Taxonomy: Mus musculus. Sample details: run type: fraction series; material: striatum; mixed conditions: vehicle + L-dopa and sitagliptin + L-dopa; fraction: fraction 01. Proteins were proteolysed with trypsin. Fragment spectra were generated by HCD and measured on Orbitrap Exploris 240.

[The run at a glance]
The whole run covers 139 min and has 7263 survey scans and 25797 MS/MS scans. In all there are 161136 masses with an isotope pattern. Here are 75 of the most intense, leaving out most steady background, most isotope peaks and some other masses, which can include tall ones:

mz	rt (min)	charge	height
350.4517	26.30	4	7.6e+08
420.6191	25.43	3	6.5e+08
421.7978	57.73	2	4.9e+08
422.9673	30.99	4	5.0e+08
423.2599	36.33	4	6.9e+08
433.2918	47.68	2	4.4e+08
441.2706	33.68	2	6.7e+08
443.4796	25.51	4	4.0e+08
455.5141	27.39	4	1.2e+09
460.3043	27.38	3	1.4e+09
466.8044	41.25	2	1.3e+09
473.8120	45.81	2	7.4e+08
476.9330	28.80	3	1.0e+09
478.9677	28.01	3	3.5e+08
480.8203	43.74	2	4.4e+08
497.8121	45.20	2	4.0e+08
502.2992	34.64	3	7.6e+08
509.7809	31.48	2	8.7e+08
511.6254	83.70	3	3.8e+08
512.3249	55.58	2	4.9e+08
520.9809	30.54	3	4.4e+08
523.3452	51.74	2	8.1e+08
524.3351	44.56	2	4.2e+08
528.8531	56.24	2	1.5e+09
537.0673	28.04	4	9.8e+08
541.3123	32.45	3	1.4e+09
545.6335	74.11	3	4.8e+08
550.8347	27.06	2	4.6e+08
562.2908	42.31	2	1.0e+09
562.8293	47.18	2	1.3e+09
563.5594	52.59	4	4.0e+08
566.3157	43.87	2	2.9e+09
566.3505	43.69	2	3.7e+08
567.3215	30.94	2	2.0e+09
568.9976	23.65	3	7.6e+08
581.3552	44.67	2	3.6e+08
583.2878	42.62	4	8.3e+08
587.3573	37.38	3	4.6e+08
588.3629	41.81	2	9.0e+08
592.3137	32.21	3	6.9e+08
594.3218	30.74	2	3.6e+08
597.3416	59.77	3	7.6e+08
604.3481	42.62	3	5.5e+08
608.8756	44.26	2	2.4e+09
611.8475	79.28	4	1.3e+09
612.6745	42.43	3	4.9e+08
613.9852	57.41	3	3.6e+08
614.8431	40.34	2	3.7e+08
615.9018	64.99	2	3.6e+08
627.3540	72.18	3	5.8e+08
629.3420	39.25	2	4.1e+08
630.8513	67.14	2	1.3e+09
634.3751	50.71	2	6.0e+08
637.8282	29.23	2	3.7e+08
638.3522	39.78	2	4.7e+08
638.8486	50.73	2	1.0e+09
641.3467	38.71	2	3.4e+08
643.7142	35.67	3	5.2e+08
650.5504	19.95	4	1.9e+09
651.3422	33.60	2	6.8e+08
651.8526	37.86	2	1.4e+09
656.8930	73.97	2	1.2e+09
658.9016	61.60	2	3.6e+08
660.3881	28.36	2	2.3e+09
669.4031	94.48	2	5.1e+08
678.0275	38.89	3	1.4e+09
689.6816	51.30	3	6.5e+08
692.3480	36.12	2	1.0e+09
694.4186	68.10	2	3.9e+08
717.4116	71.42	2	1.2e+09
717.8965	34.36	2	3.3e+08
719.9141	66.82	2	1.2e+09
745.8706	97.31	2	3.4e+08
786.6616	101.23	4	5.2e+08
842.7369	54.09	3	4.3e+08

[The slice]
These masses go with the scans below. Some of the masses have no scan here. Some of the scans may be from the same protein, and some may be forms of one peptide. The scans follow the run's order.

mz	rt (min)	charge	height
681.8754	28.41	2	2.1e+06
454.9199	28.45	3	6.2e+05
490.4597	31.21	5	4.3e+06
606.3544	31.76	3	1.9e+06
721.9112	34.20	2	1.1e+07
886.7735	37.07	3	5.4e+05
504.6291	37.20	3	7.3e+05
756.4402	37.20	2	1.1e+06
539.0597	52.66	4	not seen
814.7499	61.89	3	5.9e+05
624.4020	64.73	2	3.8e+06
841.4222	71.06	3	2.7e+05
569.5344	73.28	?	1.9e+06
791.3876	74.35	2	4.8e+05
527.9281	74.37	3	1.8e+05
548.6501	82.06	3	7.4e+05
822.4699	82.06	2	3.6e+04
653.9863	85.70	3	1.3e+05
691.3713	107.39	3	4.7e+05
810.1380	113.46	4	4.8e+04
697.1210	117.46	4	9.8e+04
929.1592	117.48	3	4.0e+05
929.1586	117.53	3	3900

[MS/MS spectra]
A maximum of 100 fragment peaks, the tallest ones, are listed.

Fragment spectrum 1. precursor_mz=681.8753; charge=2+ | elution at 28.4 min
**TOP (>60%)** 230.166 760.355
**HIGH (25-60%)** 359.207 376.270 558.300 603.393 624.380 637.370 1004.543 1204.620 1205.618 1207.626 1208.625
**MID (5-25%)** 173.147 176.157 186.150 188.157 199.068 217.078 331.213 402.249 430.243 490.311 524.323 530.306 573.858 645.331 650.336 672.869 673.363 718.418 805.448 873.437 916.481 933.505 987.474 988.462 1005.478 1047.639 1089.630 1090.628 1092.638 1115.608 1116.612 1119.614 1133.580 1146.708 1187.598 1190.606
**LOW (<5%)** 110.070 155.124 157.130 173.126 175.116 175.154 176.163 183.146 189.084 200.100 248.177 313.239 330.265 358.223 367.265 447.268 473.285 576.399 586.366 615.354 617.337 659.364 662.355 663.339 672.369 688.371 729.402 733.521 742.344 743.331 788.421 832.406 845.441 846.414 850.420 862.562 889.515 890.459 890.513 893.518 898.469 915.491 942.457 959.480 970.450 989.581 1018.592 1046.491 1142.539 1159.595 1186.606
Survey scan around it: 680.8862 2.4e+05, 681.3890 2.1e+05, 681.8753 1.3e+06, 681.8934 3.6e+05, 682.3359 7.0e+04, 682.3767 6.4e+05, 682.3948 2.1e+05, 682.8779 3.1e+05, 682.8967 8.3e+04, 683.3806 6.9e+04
Sequence: (tmt)-EAQSDLNK(tmt) (0.99)
Source protein: E3 ubiquitin-protein ligase BRE1A (Rnf20, Q5DTM8)
Peak labels: intact tag 230.166 | b5 760.355 | y3 603.393 | b1 359.207 | y1 376.270 | y7 1004.543 | b3 558.300 | b2 430.243 | y5 805.448 | y2 490.311 | a1 331.213 | b7 987.474 | b6 873.437 | y4 718.418 | parent-NH3++ 673.363 | y6 933.505 | a2 402.249 | a3 530.306 | b4 645.331 | y6-NH3 916.481 | parent-H2O++ 672.869 | y2-NH3 473.285 | b5-H2O 742.344 | a4 617.337 | a7 959.480 | a6 845.441 | y6-H2O 915.491 | internal AQ 200.100 | b5-NH3 743.331 | b7-NH3 970.450 | y3-NH3 586.366 | y5-NH3 788.421

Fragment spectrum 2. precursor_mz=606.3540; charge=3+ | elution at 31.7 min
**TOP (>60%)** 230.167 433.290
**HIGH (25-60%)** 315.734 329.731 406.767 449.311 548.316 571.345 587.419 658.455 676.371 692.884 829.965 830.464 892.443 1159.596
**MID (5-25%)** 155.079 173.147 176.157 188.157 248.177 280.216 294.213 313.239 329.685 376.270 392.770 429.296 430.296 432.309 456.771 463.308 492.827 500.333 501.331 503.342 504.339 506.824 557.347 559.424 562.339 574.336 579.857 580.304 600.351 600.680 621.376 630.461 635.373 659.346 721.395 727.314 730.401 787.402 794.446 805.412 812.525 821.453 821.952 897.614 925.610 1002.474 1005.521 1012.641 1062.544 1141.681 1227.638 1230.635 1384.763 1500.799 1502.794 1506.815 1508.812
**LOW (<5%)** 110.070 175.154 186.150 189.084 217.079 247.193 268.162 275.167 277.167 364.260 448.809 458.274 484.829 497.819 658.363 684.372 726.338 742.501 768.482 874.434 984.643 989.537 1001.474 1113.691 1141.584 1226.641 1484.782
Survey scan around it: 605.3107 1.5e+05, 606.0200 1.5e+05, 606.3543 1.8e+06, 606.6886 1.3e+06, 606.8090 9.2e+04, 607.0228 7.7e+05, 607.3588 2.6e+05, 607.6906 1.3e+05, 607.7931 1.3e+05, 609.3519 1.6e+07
Sequence: (tmt)-K(tmt)APGLSEQN(deam)GK(tmt) (0.99)
Source protein: Regulating synaptic membrane exocytosis protein 1 (Rims1, Q99NE5)
Peak labels: y2 433.290 | intact tag 230.167 | y3 548.316 | b4++ 406.767 | b1 587.419 | y9 1159.596 | b9++ 692.884 | y4 676.371 | y6 892.443 | b2 658.455 | b7++ 571.345 | b2++ 329.731 | b6++ 506.824 | y1 376.270 | b5++ 463.308 | parent-NH3+++ 600.680 | b1++ 294.213 | y10 1230.635 | y5 805.412 | y4-NH3 659.346 | b4 812.525 | b8++ 635.373 | parent-H2O+++ 600.351 | a5 897.614 | b5 925.610 | a2 630.461 | y8 1062.544 | b7 1141.681 | a1 559.424 | y9++ 580.304 | b6 1012.641 | b7-H2O++ 562.339 | y5-H2O 787.402 | internal PG 155.079 | b9 1384.763 | y7 1005.521 | b10++ 721.395 | a7 1113.691 | b6-H2O++ 497.819 | y4-H2O 658.363 | b9-NH3++ 684.372 | internal PGL 268.162 | y6-H2O 874.434 | internal SE-CO 189.084 | y9-H2O 1141.584 | a6 984.643 | internal SE 217.079

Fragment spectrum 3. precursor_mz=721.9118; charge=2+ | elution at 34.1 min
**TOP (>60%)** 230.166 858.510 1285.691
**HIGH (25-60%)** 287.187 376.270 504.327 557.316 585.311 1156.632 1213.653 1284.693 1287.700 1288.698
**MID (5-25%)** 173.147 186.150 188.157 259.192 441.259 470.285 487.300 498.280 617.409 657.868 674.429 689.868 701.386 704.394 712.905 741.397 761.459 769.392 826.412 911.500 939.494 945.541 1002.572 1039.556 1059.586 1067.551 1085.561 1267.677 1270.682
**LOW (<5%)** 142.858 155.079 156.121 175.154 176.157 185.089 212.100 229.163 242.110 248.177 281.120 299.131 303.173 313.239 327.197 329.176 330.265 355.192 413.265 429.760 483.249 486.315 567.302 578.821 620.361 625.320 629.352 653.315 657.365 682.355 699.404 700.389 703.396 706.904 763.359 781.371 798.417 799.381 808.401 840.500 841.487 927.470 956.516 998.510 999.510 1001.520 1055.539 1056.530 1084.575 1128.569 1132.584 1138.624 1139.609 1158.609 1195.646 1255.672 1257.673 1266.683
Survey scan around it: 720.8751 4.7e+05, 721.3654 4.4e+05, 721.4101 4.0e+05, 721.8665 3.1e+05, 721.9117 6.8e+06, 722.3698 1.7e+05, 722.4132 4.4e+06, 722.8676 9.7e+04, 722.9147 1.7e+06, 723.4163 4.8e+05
Sequence: (tmt)-GPGGSPSGLQK(tmt) (0.99)
Source protein: Protein phosphatase 1 regulatory subunit 14A (Ppp1r14a, Q91VC7)
Peak labels: intact tag 230.166 | y6 858.510 | b5 585.311 | y10 1156.632 | y1 376.270 | a5 557.316 | b1 287.187 | y2 504.327 | b10 1067.551 | b9 939.494 | b4 498.280 | b8 826.412 | y4 674.429 | a9 911.500 | y7 945.541 | a1 259.192 | parent-H2O++ 712.905 | b7 769.392 | y5 761.459 | y8 1002.572 | y3 617.409 | y9 1059.586 | b3 441.259 | a7 741.397 | a10 1039.556 | a4 470.285 | y2-NH3 487.300 | y10++ 578.821 | b5-H2O 567.302 | a8 798.417 | internal PGGS 299.131 | y6-H2O 840.500 | y10-H2O 1138.624 | internal PSGLQ 483.249 | internal GSP 242.110 | internal PSGL 355.192 | internal PGG 212.100 | internal PG 155.079 | y10-NH3 1139.609 | y6++ 429.760 | y6-NH3 841.487 | b8-H2O 808.401 | a3 413.265 | y2-H2O 486.315 | internal SP 185.089 | b6 682.355

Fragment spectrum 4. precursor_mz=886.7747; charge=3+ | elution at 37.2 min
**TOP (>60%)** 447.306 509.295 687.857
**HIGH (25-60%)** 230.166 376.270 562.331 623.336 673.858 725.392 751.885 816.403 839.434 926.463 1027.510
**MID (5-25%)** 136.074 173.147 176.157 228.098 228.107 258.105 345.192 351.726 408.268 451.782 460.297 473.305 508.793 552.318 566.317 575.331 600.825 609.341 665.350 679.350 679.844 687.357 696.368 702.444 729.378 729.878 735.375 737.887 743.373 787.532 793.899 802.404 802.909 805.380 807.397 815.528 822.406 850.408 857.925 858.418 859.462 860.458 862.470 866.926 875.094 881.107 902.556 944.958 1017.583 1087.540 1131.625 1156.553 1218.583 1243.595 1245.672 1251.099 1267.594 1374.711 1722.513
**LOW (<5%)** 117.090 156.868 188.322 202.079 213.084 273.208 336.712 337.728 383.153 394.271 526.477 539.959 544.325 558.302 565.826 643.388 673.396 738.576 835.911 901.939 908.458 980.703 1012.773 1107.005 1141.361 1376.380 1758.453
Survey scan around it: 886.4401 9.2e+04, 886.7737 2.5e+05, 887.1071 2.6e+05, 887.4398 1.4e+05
Sequence: (tmt)-DK(tmt)ISDNNEQETSNYDAK(tmt) (0.99)
Source protein: General transcription factor IIIC, polypeptide 3 (Gtf3c3, Q3TMP1)
Peak labels: y2 447.306 | b5++ 509.295 | b8++ 687.857 | y3 562.331 | intact tag 230.166 | y6 926.463 | b7++ 623.336 | y1 376.270 | b9++ 751.885 | b10++ 816.403 | y7 1027.510 | y4 725.392 | y5 839.434 | b5 1017.583 | b6++ 566.317 | b1 345.192 | y8 1156.553 | b2 702.444 | a3 787.532 | b3 815.528 | b7 1245.672 | b3++ 408.268 | b9-NH3++ 743.373 | b8 1374.711 | b11-NH3++ 858.418 | b10-H2O++ 807.397 | b2++ 351.726 | b4++ 451.782 | b8-NH3++ 679.350 | b6 1131.625 | b11-H2O++ 857.925 | y5-NH3 822.406 | internal EQ 258.105 | Y immonium 136.074 | parent-NH3+++ 881.107 | b11++ 866.926 | b4 902.556 | internal SN 202.079 | internal K(tmt)ISD 673.396 | b12-NH3++ 901.939 | y3-H2O 544.325 | y6-H2O 908.458

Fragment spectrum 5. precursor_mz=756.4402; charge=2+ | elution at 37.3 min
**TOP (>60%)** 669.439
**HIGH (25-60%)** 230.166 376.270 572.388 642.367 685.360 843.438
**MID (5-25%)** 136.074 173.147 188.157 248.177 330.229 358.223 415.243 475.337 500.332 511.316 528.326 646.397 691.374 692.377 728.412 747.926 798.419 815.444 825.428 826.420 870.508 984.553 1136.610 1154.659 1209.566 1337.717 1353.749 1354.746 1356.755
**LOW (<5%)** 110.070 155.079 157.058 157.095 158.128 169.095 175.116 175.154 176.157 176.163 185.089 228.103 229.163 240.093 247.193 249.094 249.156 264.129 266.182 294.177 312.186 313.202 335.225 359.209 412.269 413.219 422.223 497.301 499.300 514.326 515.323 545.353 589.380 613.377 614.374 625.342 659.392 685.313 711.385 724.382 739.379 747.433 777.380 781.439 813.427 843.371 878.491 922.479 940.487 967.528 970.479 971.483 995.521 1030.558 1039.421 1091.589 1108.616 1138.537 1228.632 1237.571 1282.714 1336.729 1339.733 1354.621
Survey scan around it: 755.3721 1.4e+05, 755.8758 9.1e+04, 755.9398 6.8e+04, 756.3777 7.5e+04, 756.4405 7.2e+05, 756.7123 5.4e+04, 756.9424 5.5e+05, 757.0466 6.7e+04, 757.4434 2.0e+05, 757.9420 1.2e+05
Sequence: (tmt)-QGLNNSPPVK(tmt) (0.99)
Source protein: Tuberin (Tsc2, Q61037)
Peak labels: y4 669.439 | intact tag 230.166 | b6 843.438 | y1 376.270 | y3 572.388 | b4 642.367 | a6 815.444 | b1 358.223 | b3 528.326 | b2 415.243 | parent-NH3++ 747.926 | a1 330.229 | a3 500.332 | y2 475.337 | b6-H2O 825.428 | y7 984.553 | y9 1154.659 | y6 870.508 | b9 1136.610 | b6-NH3 826.420 | a4 614.374 | a9 1108.616 | internal PPV 294.177 | b7 940.487 | parent-H2O++ 747.433 | b5-NH3 739.379 | internal SP 185.089 | internal SP-CO 157.095 | b7-H2O 922.479 | b4-NH3 625.342 | y7-NH3 967.528

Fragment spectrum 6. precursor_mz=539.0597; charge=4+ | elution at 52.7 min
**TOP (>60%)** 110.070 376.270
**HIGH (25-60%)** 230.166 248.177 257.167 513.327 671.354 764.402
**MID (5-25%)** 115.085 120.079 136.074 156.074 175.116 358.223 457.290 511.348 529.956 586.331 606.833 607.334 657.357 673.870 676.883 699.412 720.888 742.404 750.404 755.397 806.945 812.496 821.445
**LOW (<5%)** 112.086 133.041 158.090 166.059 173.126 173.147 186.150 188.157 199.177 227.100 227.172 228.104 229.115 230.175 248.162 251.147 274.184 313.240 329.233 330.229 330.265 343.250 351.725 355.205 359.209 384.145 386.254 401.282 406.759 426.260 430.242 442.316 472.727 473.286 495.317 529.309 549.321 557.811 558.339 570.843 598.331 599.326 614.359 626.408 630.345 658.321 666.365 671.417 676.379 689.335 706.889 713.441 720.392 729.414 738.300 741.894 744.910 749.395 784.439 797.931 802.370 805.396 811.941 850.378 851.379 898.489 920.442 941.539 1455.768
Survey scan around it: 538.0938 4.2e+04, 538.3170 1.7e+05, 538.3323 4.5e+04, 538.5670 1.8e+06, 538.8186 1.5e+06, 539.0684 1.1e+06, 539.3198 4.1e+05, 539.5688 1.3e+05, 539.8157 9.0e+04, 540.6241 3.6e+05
Sequence: (tmt)-QVELIERDEVSLHK(tmt) (0.90)
Source protein: E3 ubiquitin-protein ligase BRE1A (Rnf20, Q5DTM8)
Peak labels: H immonium 110.070 | y1 376.270 | y2++ 257.167 | intact tag 230.166 | b9++ 671.354 | y2 513.327 | b11++ 764.402 | b3 586.331 | b11-H2O++ 755.397 | b4 699.412 | b10++ 720.888 | b8++ iso1 607.334 | b8++ 606.833 | b1 358.223 | b2 457.290 | b5 812.496 | internal LI-CO 199.177 | b6 941.539 | y3 626.408 | a4 671.417 | y11++ 784.439 | b12-H2O++ 811.941 | internal LH 251.147 | a3 558.339 | y13++ 898.489 | internal LI 227.172 | R-NH3 immonium 112.086 | y4 713.441 | b7++ 549.321 | a1 330.229 | y5++ 406.759 | internal VE 229.115 | y2-H2O 495.317

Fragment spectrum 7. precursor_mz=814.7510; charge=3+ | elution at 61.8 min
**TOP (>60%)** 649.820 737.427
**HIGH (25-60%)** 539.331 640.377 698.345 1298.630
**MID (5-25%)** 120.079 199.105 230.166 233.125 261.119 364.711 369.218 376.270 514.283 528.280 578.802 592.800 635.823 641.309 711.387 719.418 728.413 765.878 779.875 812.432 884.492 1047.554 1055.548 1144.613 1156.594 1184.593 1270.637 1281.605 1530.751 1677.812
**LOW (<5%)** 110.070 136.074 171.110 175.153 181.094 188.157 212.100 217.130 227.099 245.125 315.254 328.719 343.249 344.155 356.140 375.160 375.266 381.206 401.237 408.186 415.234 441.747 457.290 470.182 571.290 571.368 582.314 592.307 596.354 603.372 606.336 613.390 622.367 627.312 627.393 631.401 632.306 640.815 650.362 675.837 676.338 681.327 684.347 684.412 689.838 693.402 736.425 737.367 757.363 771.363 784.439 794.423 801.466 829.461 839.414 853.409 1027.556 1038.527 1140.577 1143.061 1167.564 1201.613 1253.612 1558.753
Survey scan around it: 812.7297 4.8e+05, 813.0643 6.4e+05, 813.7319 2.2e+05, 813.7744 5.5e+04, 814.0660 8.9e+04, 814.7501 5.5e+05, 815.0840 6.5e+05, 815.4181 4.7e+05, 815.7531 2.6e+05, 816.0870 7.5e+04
Sequence: (tmt)-LNRDTPEENPYFPTYK(tmt) (0.99)
Source protein: Sorbin and SH3 domain containing 1 (Sorbs1, A0A5F8MPJ2)
Peak labels: y4 737.427 | b9++ 649.820 | b10++ 698.345 | y2 539.331 | y3 640.377 | b9 1298.630 | y5 884.492 | b8++ 592.800 | intact tag 230.166 | y1 376.270 | internal PY-CO 233.125 | b11++ 779.875 | b5-NH3 812.432 | b7++ 528.280 | internal PY 261.119 | F immonium 120.079 | b9-NH3++ 641.309 | b4 728.413 | b8 1184.593 | b4++ 364.711 | a9 1270.637 | y4++ 369.218 | a11 1530.751 | b4-NH3 711.387 | b9-NH3 1281.605 | b7 1055.548 | a8 1156.594 | y6 1047.554 | y7 1144.613 | internal TP 199.105 | y4-H2O 719.418 | Y immonium 136.074 | internal TP-CO 171.110 | b5 829.461 | b8-NH3 1167.564 | internal PEEN 470.182 | b9-H2O++ 640.815 | b11-NH3++ 771.363 | internal PE 227.099 | b5++ 415.234 | a7 1027.556 | b10-NH3++ 689.838 | internal TP-H2O 181.094 | a5 801.466 | y3-H2O 622.367 | b11 1558.753 | b1 343.249 | a1 315.254 | b2 457.290 | b7-NH3 1038.527 | internal PEE 356.140 | internal PYF 408.186 | internal FP-CO 217.130 | b12++ 853.409 | b3 613.390 | internal FP 245.125 | internal NP 212.100 | internal NPY 375.160

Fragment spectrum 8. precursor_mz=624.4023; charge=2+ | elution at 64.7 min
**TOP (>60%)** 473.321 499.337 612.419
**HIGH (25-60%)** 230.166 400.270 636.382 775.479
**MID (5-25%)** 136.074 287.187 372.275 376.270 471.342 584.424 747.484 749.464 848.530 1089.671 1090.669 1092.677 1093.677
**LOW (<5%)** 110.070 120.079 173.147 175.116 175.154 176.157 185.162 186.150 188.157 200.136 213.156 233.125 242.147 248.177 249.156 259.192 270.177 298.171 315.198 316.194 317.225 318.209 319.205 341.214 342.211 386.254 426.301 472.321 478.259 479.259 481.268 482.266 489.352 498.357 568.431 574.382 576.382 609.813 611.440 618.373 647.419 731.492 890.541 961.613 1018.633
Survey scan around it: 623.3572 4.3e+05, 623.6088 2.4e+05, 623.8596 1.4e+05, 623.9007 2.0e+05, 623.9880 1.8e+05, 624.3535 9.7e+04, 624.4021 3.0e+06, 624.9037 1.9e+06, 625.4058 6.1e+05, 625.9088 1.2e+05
Sequence: (tmt)-GLVIYPK(tmt) (0.99)
Source protein: Ephrin-B1 (Efnb1, P52795)
Peak labels: y2 473.321 | b3 499.337 | b4 612.419 | b2 400.270 | y3 636.382 | b5 775.479 | intact tag 230.166 | y1 376.270 | a2 372.275 | y4 749.464 | b1 287.187 | a3 471.342 | a5 747.484 | a4 584.424 | y5 848.530 | Y immonium 136.074 | a1 259.192 | y3-H2O 618.373 | internal LV 213.156 | y6 961.613 | internal LV-CO 185.162

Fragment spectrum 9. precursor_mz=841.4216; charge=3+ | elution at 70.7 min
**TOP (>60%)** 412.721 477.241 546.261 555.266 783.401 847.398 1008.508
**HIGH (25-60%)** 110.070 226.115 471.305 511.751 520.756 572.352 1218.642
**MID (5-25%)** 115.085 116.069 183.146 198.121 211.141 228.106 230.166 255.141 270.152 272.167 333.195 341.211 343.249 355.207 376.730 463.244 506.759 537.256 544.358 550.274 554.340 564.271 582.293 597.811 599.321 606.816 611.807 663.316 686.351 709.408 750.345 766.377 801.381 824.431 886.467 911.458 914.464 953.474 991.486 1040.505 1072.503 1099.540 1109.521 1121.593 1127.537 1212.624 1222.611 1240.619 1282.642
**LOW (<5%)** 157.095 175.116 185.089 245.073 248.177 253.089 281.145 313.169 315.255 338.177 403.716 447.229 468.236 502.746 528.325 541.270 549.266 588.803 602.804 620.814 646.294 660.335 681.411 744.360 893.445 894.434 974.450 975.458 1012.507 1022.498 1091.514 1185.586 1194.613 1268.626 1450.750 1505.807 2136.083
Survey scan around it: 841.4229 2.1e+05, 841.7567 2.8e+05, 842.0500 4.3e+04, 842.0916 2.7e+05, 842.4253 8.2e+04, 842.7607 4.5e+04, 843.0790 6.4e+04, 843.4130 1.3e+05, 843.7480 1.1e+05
Sequence: (tmt)-LQTHDESSLPLPQPSPFM(ox)PR (0.99)
Source protein: Regulating synaptic membrane exocytosis protein 1 (Rims1, Q99NE5)
Peak labels: y9-CH4SO 1008.508 | y7-CH4SO 783.401 | b5++ 412.721 | b8-H2O++ 555.266 | b6++ 477.241 | y7 847.398 | y11-CH4SO 1218.642 | b7++ 520.756 | b7-H2O++ 511.751 | internal PQ 226.115 | b3 572.352 | b2 471.305 | H immonium 110.070 | b5 824.431 | y9 1072.503 | b8-H2O 1109.521 | b8++ 564.271 | b4 709.408 | b8 1127.537 | b9-H2O++ 611.807 | intact tag 230.166 | internal LP-CO 183.146 | y5-CH4SO 599.321 | b6 953.474 | b4++ 355.207 | internal PQ-CO 198.121 | b1 343.249 | y10-CH4SO 1121.593 | y2 272.167 | y5 663.316 | b9 1240.619 | a8 1099.540 | b7 1040.505 | a9 1212.624 | b9-H2O 1222.611 | y11 1282.642 | y8-CH4SO 911.458 | internal LP 211.141 | y6 750.345 | y2-NH3 255.141 | y6-CH4SO 686.351 | b3-H2O 554.340 | a3 544.358 | a4 681.411 | a7 1012.507 | b11 1450.750 | y5-NH3 646.294 | b10-H2O++ 660.335 | b5-H2O++ 403.716 | internal HD 253.089 | y1 175.116 | b6-H2O++ 468.236 | b9++ 620.814 | a1 315.255 | internal DE 245.073 | internal PS-CO 157.095 | internal PS 185.089 | y8 975.458 | b7-H2O 1022.498 | y10 1185.586

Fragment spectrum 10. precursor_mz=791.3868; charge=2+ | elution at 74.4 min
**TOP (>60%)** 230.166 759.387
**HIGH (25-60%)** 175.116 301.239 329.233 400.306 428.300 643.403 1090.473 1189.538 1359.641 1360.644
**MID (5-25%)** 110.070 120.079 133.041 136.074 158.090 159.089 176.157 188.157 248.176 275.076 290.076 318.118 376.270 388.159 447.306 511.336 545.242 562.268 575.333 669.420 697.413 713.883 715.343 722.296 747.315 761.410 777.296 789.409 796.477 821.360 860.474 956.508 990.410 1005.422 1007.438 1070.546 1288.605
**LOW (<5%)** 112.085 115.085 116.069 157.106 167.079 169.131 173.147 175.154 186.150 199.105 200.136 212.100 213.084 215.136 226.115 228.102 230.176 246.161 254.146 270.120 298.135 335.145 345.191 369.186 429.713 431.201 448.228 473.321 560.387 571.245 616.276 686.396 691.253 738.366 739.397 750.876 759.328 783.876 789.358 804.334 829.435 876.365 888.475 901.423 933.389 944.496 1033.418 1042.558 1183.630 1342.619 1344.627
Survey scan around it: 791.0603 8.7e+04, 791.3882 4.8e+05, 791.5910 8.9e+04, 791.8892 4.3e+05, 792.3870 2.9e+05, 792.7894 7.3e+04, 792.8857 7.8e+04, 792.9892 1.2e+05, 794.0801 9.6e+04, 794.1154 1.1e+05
Sequence: (tmt)-VVM(ox)WVC(cam)NLC(cam)R (0.99)
Source protein: Regulating synaptic membrane exocytosis protein 1 (Rims1, Q99NE5)
Peak labels: intact tag 230.166 | parent-CH4SO++ 759.387 | y9-CH4SO 1189.538 | b1 329.233 | a1 301.239 | y8-CH4SO 1090.473 | a2 400.306 | y1 175.116 | b2 428.300 | b3-CH4SO 511.336 | y7 1007.438 | b4-CH4SO 697.413 | C(cam) immonium 133.041 | b5-CH4SO 796.477 | y2-NH3 318.118 | y7-NH3 990.410 | y5 722.296 | b7-CH4SO 1070.546 | y6 821.360 | W immonium 159.089 | b6-CH4SO 956.508 | b4 761.410 | b3 575.333 | y4-NH3 545.242 | y1-NH3 158.090 | y4 562.268 | internal C(cam)NL 388.159 | b5 860.474 | b8-CH4SO 1183.630 | R-NH3 immonium 112.085 | y2 335.145 | y3 448.228 | y6-NH3 804.334 | y1-H2O 157.106 | y3-NH3 431.201

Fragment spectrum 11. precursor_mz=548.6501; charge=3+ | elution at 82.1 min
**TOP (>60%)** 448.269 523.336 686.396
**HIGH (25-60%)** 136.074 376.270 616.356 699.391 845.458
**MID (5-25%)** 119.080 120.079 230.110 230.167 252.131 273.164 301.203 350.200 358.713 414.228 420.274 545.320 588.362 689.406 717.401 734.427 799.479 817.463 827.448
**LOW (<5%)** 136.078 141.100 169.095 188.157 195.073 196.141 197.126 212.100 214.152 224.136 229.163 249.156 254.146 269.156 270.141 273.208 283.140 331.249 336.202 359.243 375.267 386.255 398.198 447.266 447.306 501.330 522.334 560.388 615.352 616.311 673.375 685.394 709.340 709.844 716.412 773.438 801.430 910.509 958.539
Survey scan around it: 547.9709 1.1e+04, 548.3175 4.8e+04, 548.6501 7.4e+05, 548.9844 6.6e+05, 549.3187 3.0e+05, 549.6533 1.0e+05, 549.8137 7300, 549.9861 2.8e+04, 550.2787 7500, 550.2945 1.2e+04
Sequence: (tmt)-AFPATQIYFK(tmt) (0.99)
Source protein: Netrin receptor UNC5B (Unc5b, Q8K1S3)
Peak labels: b2 448.269 | y2 523.336 | y3 686.396 | b4 616.356 | y1 376.270 | Y immonium 136.074 | b6 845.458 | b5-H2O 699.391 | b5 717.401 | b1 301.203 | intact tag 230.167 | y4 799.479 | a4 588.362 | a2 420.274 | F immonium 120.079 | internal PAT-H2O 252.131 | a6 817.463 | internal TQ 230.110 | a5 689.406 | b3 545.320 | internal ATQI 414.228 | b6-H2O 827.448 | a1 273.208 | y5-NH3 910.509 | internal TQ-H2O 212.100 | b7 958.539 | internal PA 169.095 | internal PATQ 398.198 | internal PA-CO 141.100 | internal PAT 270.141 | y1-NH3 359.243

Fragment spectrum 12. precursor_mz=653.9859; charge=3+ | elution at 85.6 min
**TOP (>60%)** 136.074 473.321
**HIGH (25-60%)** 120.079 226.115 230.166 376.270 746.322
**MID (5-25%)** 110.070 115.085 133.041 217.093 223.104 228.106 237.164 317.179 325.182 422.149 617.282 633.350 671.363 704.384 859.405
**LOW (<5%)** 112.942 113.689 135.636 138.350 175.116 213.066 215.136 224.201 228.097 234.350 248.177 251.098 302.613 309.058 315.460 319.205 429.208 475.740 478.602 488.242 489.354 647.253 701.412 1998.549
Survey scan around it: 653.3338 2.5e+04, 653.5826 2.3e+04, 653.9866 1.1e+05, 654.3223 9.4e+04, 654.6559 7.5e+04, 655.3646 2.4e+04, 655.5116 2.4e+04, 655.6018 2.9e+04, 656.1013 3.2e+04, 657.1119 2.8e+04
Sequence: no peptide assigned

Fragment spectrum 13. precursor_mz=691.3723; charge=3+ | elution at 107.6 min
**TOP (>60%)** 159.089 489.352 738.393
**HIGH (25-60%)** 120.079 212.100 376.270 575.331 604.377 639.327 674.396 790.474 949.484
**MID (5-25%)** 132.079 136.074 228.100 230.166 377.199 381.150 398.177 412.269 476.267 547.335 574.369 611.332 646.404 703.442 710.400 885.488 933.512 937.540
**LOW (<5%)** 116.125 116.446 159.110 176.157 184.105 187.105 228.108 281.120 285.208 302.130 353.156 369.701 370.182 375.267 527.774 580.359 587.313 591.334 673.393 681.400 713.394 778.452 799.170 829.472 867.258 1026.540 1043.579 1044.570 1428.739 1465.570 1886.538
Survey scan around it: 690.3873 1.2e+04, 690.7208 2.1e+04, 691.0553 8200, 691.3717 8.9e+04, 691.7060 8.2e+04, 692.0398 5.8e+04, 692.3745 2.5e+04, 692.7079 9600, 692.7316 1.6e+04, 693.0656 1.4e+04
Sequence: (tmt)-M(ox)VYVPNWFSVDLK(tmt) (0.99)
Source protein: WD repeat-containing protein 48 (Wdr48, Q8BH57)
Peak labels: b4 738.393 | W immonium 159.089 | y2 489.352 | y3 604.377 | b3 639.327 | y5 790.474 | y1 376.270 | b4-CH4SO 674.396 | b6 949.484 | F immonium 120.079 | b3-CH4SO 575.331 | internal PN 212.100 | b6-CH4SO 885.488 | b2 476.267 | y4 703.442 | intact tag 230.166 | y6 937.540 | b1 377.199 | a4 710.400 | b2-CH4SO 412.269 | Y immonium 136.074 | a3 611.332 | internal PNW 398.177 | internal SV-CO 159.110 | internal SV 187.105 | internal SVD 302.130 | internal PN-CO 184.105

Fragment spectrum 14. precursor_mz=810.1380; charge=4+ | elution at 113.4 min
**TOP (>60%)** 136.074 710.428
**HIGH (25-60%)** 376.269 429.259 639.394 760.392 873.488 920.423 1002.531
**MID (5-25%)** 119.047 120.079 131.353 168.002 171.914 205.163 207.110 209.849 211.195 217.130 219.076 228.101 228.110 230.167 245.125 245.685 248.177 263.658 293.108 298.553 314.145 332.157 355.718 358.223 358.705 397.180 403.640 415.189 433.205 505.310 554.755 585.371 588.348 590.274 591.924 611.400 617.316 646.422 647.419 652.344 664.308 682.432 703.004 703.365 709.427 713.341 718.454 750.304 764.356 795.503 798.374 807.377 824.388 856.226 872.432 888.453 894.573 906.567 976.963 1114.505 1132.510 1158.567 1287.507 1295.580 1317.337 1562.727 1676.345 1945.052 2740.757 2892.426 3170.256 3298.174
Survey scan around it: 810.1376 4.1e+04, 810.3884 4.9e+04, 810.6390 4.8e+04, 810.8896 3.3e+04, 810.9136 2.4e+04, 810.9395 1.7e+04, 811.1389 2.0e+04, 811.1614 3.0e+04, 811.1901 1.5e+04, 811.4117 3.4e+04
Sequence: (tmt)-QAPLAYEPFSTLAM(ox)IYEDQGDM(ox)EK(tmt) (0.90)
Source protein: General transcription factor IIIC, polypeptide 3 (Gtf3c3, Q3TMP1)
Peak labels: b5 710.428 | Y immonium 136.074 | y1 376.269 | b4 639.394 | b7 1002.531 | b2 429.259 | b6 873.488 | y5-CH4SO 760.392 | internal AM(ox) 219.076 | intact tag 230.167 | internal PFS 332.157 | internal YE 293.108 | y2 505.310 | internal PF-CO 217.130 | b1 358.223 | F immonium 120.079 | y9-CH4SO 1295.580 | internal PFS-H2O 314.145 | a4 611.400 | internal PF 245.125 | y3-CH4SO 588.348 | y5 824.388 | y8-CH4SO 1132.510 | internal PFST 433.205 | a5 682.432 | y6-CH4SO 888.453 | internal PFSTLA 617.316 | y3 652.344

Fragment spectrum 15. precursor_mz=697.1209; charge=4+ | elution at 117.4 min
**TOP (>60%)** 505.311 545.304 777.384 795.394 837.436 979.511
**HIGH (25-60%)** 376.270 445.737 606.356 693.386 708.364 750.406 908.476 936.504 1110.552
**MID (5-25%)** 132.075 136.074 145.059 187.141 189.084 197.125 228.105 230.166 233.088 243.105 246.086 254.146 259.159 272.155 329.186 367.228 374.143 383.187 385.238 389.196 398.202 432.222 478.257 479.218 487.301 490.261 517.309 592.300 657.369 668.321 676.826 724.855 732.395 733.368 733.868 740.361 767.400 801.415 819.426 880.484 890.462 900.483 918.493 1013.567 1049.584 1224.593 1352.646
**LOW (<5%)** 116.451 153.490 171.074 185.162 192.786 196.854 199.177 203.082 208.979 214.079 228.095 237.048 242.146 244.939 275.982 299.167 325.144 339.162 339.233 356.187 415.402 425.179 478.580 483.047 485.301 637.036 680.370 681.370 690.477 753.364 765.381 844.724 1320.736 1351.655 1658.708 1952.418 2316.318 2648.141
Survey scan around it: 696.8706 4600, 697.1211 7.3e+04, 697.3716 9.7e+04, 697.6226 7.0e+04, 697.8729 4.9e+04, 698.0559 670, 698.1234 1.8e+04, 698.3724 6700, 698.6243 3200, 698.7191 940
Sequence: (tmt)-DSIYSLAMNQLGTIIVSGSTEK(tmt) (0.99)
Source protein: WD repeat-containing protein 48 (Wdr48, Q8BH57)
Peak labels: b5 795.394 | b5-H2O 777.384 | b7 979.511 | y6 837.436 | b3 545.304 | y2 505.311 | y1 376.270 | y5 750.406 | b4 708.364 | b6 908.476 | y3 606.356 | y7 936.504 | b8 1110.552 | y4 693.386 | Y immonium 136.074 | internal SLA-H2O 254.146 | b6-H2O 890.462 | intact tag 230.166 | internal NQ 243.105 | y6-H2O 819.426 | b2 432.222 | internal SLA 272.155 | y8 1049.584 | a3 517.309 | internal LGTI 385.238 | b9 1224.593 | internal MN 246.086 | a6 880.484 | internal MNQ 374.143 | y2-H2O 487.301 | y5-H2O 732.395 | y7-H2O 918.493 | internal SG 145.059 | a5 767.400 | b10 1352.646 | internal ST 189.084 | y11 1320.736 | internal NQL 356.187 | internal QLG 299.167 | internal ST-H2O 171.074 | internal QL 242.146 | internal AM 203.082 | a4 680.370

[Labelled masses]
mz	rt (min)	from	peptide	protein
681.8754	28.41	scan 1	(tmt)-EAQSDLNK(tmt)	Rnf20
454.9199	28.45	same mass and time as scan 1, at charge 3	(tmt)-EAQSDLNK(tmt)	Rnf20
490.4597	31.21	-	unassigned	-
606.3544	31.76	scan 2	(tmt)-K(tmt)APGLSEQN(deam)GK(tmt)	Rims1
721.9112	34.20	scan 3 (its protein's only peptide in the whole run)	(tmt)-GPGGSPSGLQK(tmt)	Ppp1r14a (rests on one peptide)
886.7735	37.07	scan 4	(tmt)-DK(tmt)ISDNNEQETSNYDAK(tmt)	Gtf3c3
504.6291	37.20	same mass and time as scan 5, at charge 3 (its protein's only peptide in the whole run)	(tmt)-QGLNNSPPVK(tmt)	Tsc2 (rests on one peptide)
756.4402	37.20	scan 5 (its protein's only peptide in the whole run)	(tmt)-QGLNNSPPVK(tmt)	Tsc2 (rests on one peptide)
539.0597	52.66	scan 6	(tmt)-QVELIERDEVSLHK(tmt)	Rnf20
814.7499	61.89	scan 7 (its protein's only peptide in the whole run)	(tmt)-LNRDTPEENPYFPTYK(tmt)	Sorbs1 (rests on one peptide)
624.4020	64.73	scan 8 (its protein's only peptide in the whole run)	(tmt)-GLVIYPK(tmt)	Efnb1 (rests on one peptide)
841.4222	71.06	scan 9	(tmt)-LQTHDESSLPLPQPSPFM(ox)PR	Rims1
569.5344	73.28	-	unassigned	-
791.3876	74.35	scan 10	(tmt)-VVM(ox)WVC(cam)NLC(cam)R	Rims1
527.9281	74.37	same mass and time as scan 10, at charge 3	(tmt)-VVM(ox)WVC(cam)NLC(cam)R	Rims1
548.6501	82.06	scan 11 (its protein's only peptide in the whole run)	(tmt)-AFPATQIYFK(tmt)	Unc5b (rests on one peptide)
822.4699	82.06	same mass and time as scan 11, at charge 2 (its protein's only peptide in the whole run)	(tmt)-AFPATQIYFK(tmt)	Unc5b (rests on one peptide)
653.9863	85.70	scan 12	unassigned	-
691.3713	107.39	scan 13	(tmt)-M(ox)VYVPNWFSVDLK(tmt)	Wdr48
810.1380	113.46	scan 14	(tmt)-QAPLAYEPFSTLAM(ox)IYEDQGDM(ox)EK(tmt)	Gtf3c3
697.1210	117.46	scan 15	(tmt)-DSIYSLAMNQLGTIIVSGSTEK(tmt)	Wdr48
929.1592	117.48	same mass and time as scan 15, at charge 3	(tmt)-DSIYSLAMNQLGTIIVSGSTEK(tmt)	Wdr48
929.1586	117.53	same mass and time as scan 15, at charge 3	(tmt)-DSIYSLAMNQLGTIIVSGSTEK(tmt)	Wdr48

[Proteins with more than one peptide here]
- Scans 1 and 6: 2 peptides of E3 ubiquitin-protein ligase BRE1A (Rnf20, Q5DTM8). These scans cover residues 419-432 and 503-510 of its 973 residues.
- Scans 2, 9 and 10: 3 peptides of Regulating synaptic membrane exocytosis protein 1 (Rims1, Q99NE5). These scans cover residues 180-189, 295-305 and 702-721 of its 1463 residues.
- Scans 4 and 14: 2 peptides of General transcription factor IIIC, polypeptide 3 (Gtf3c3, Q3TMP1). These scans cover residues 174-197 and 590-606 of its 882 residues.
- Scans 13 and 15: 2 peptides of WD repeat-containing protein 48 (Wdr48, Q8BH57). These scans cover residues 169-190 and 413-425 of its 676 residues.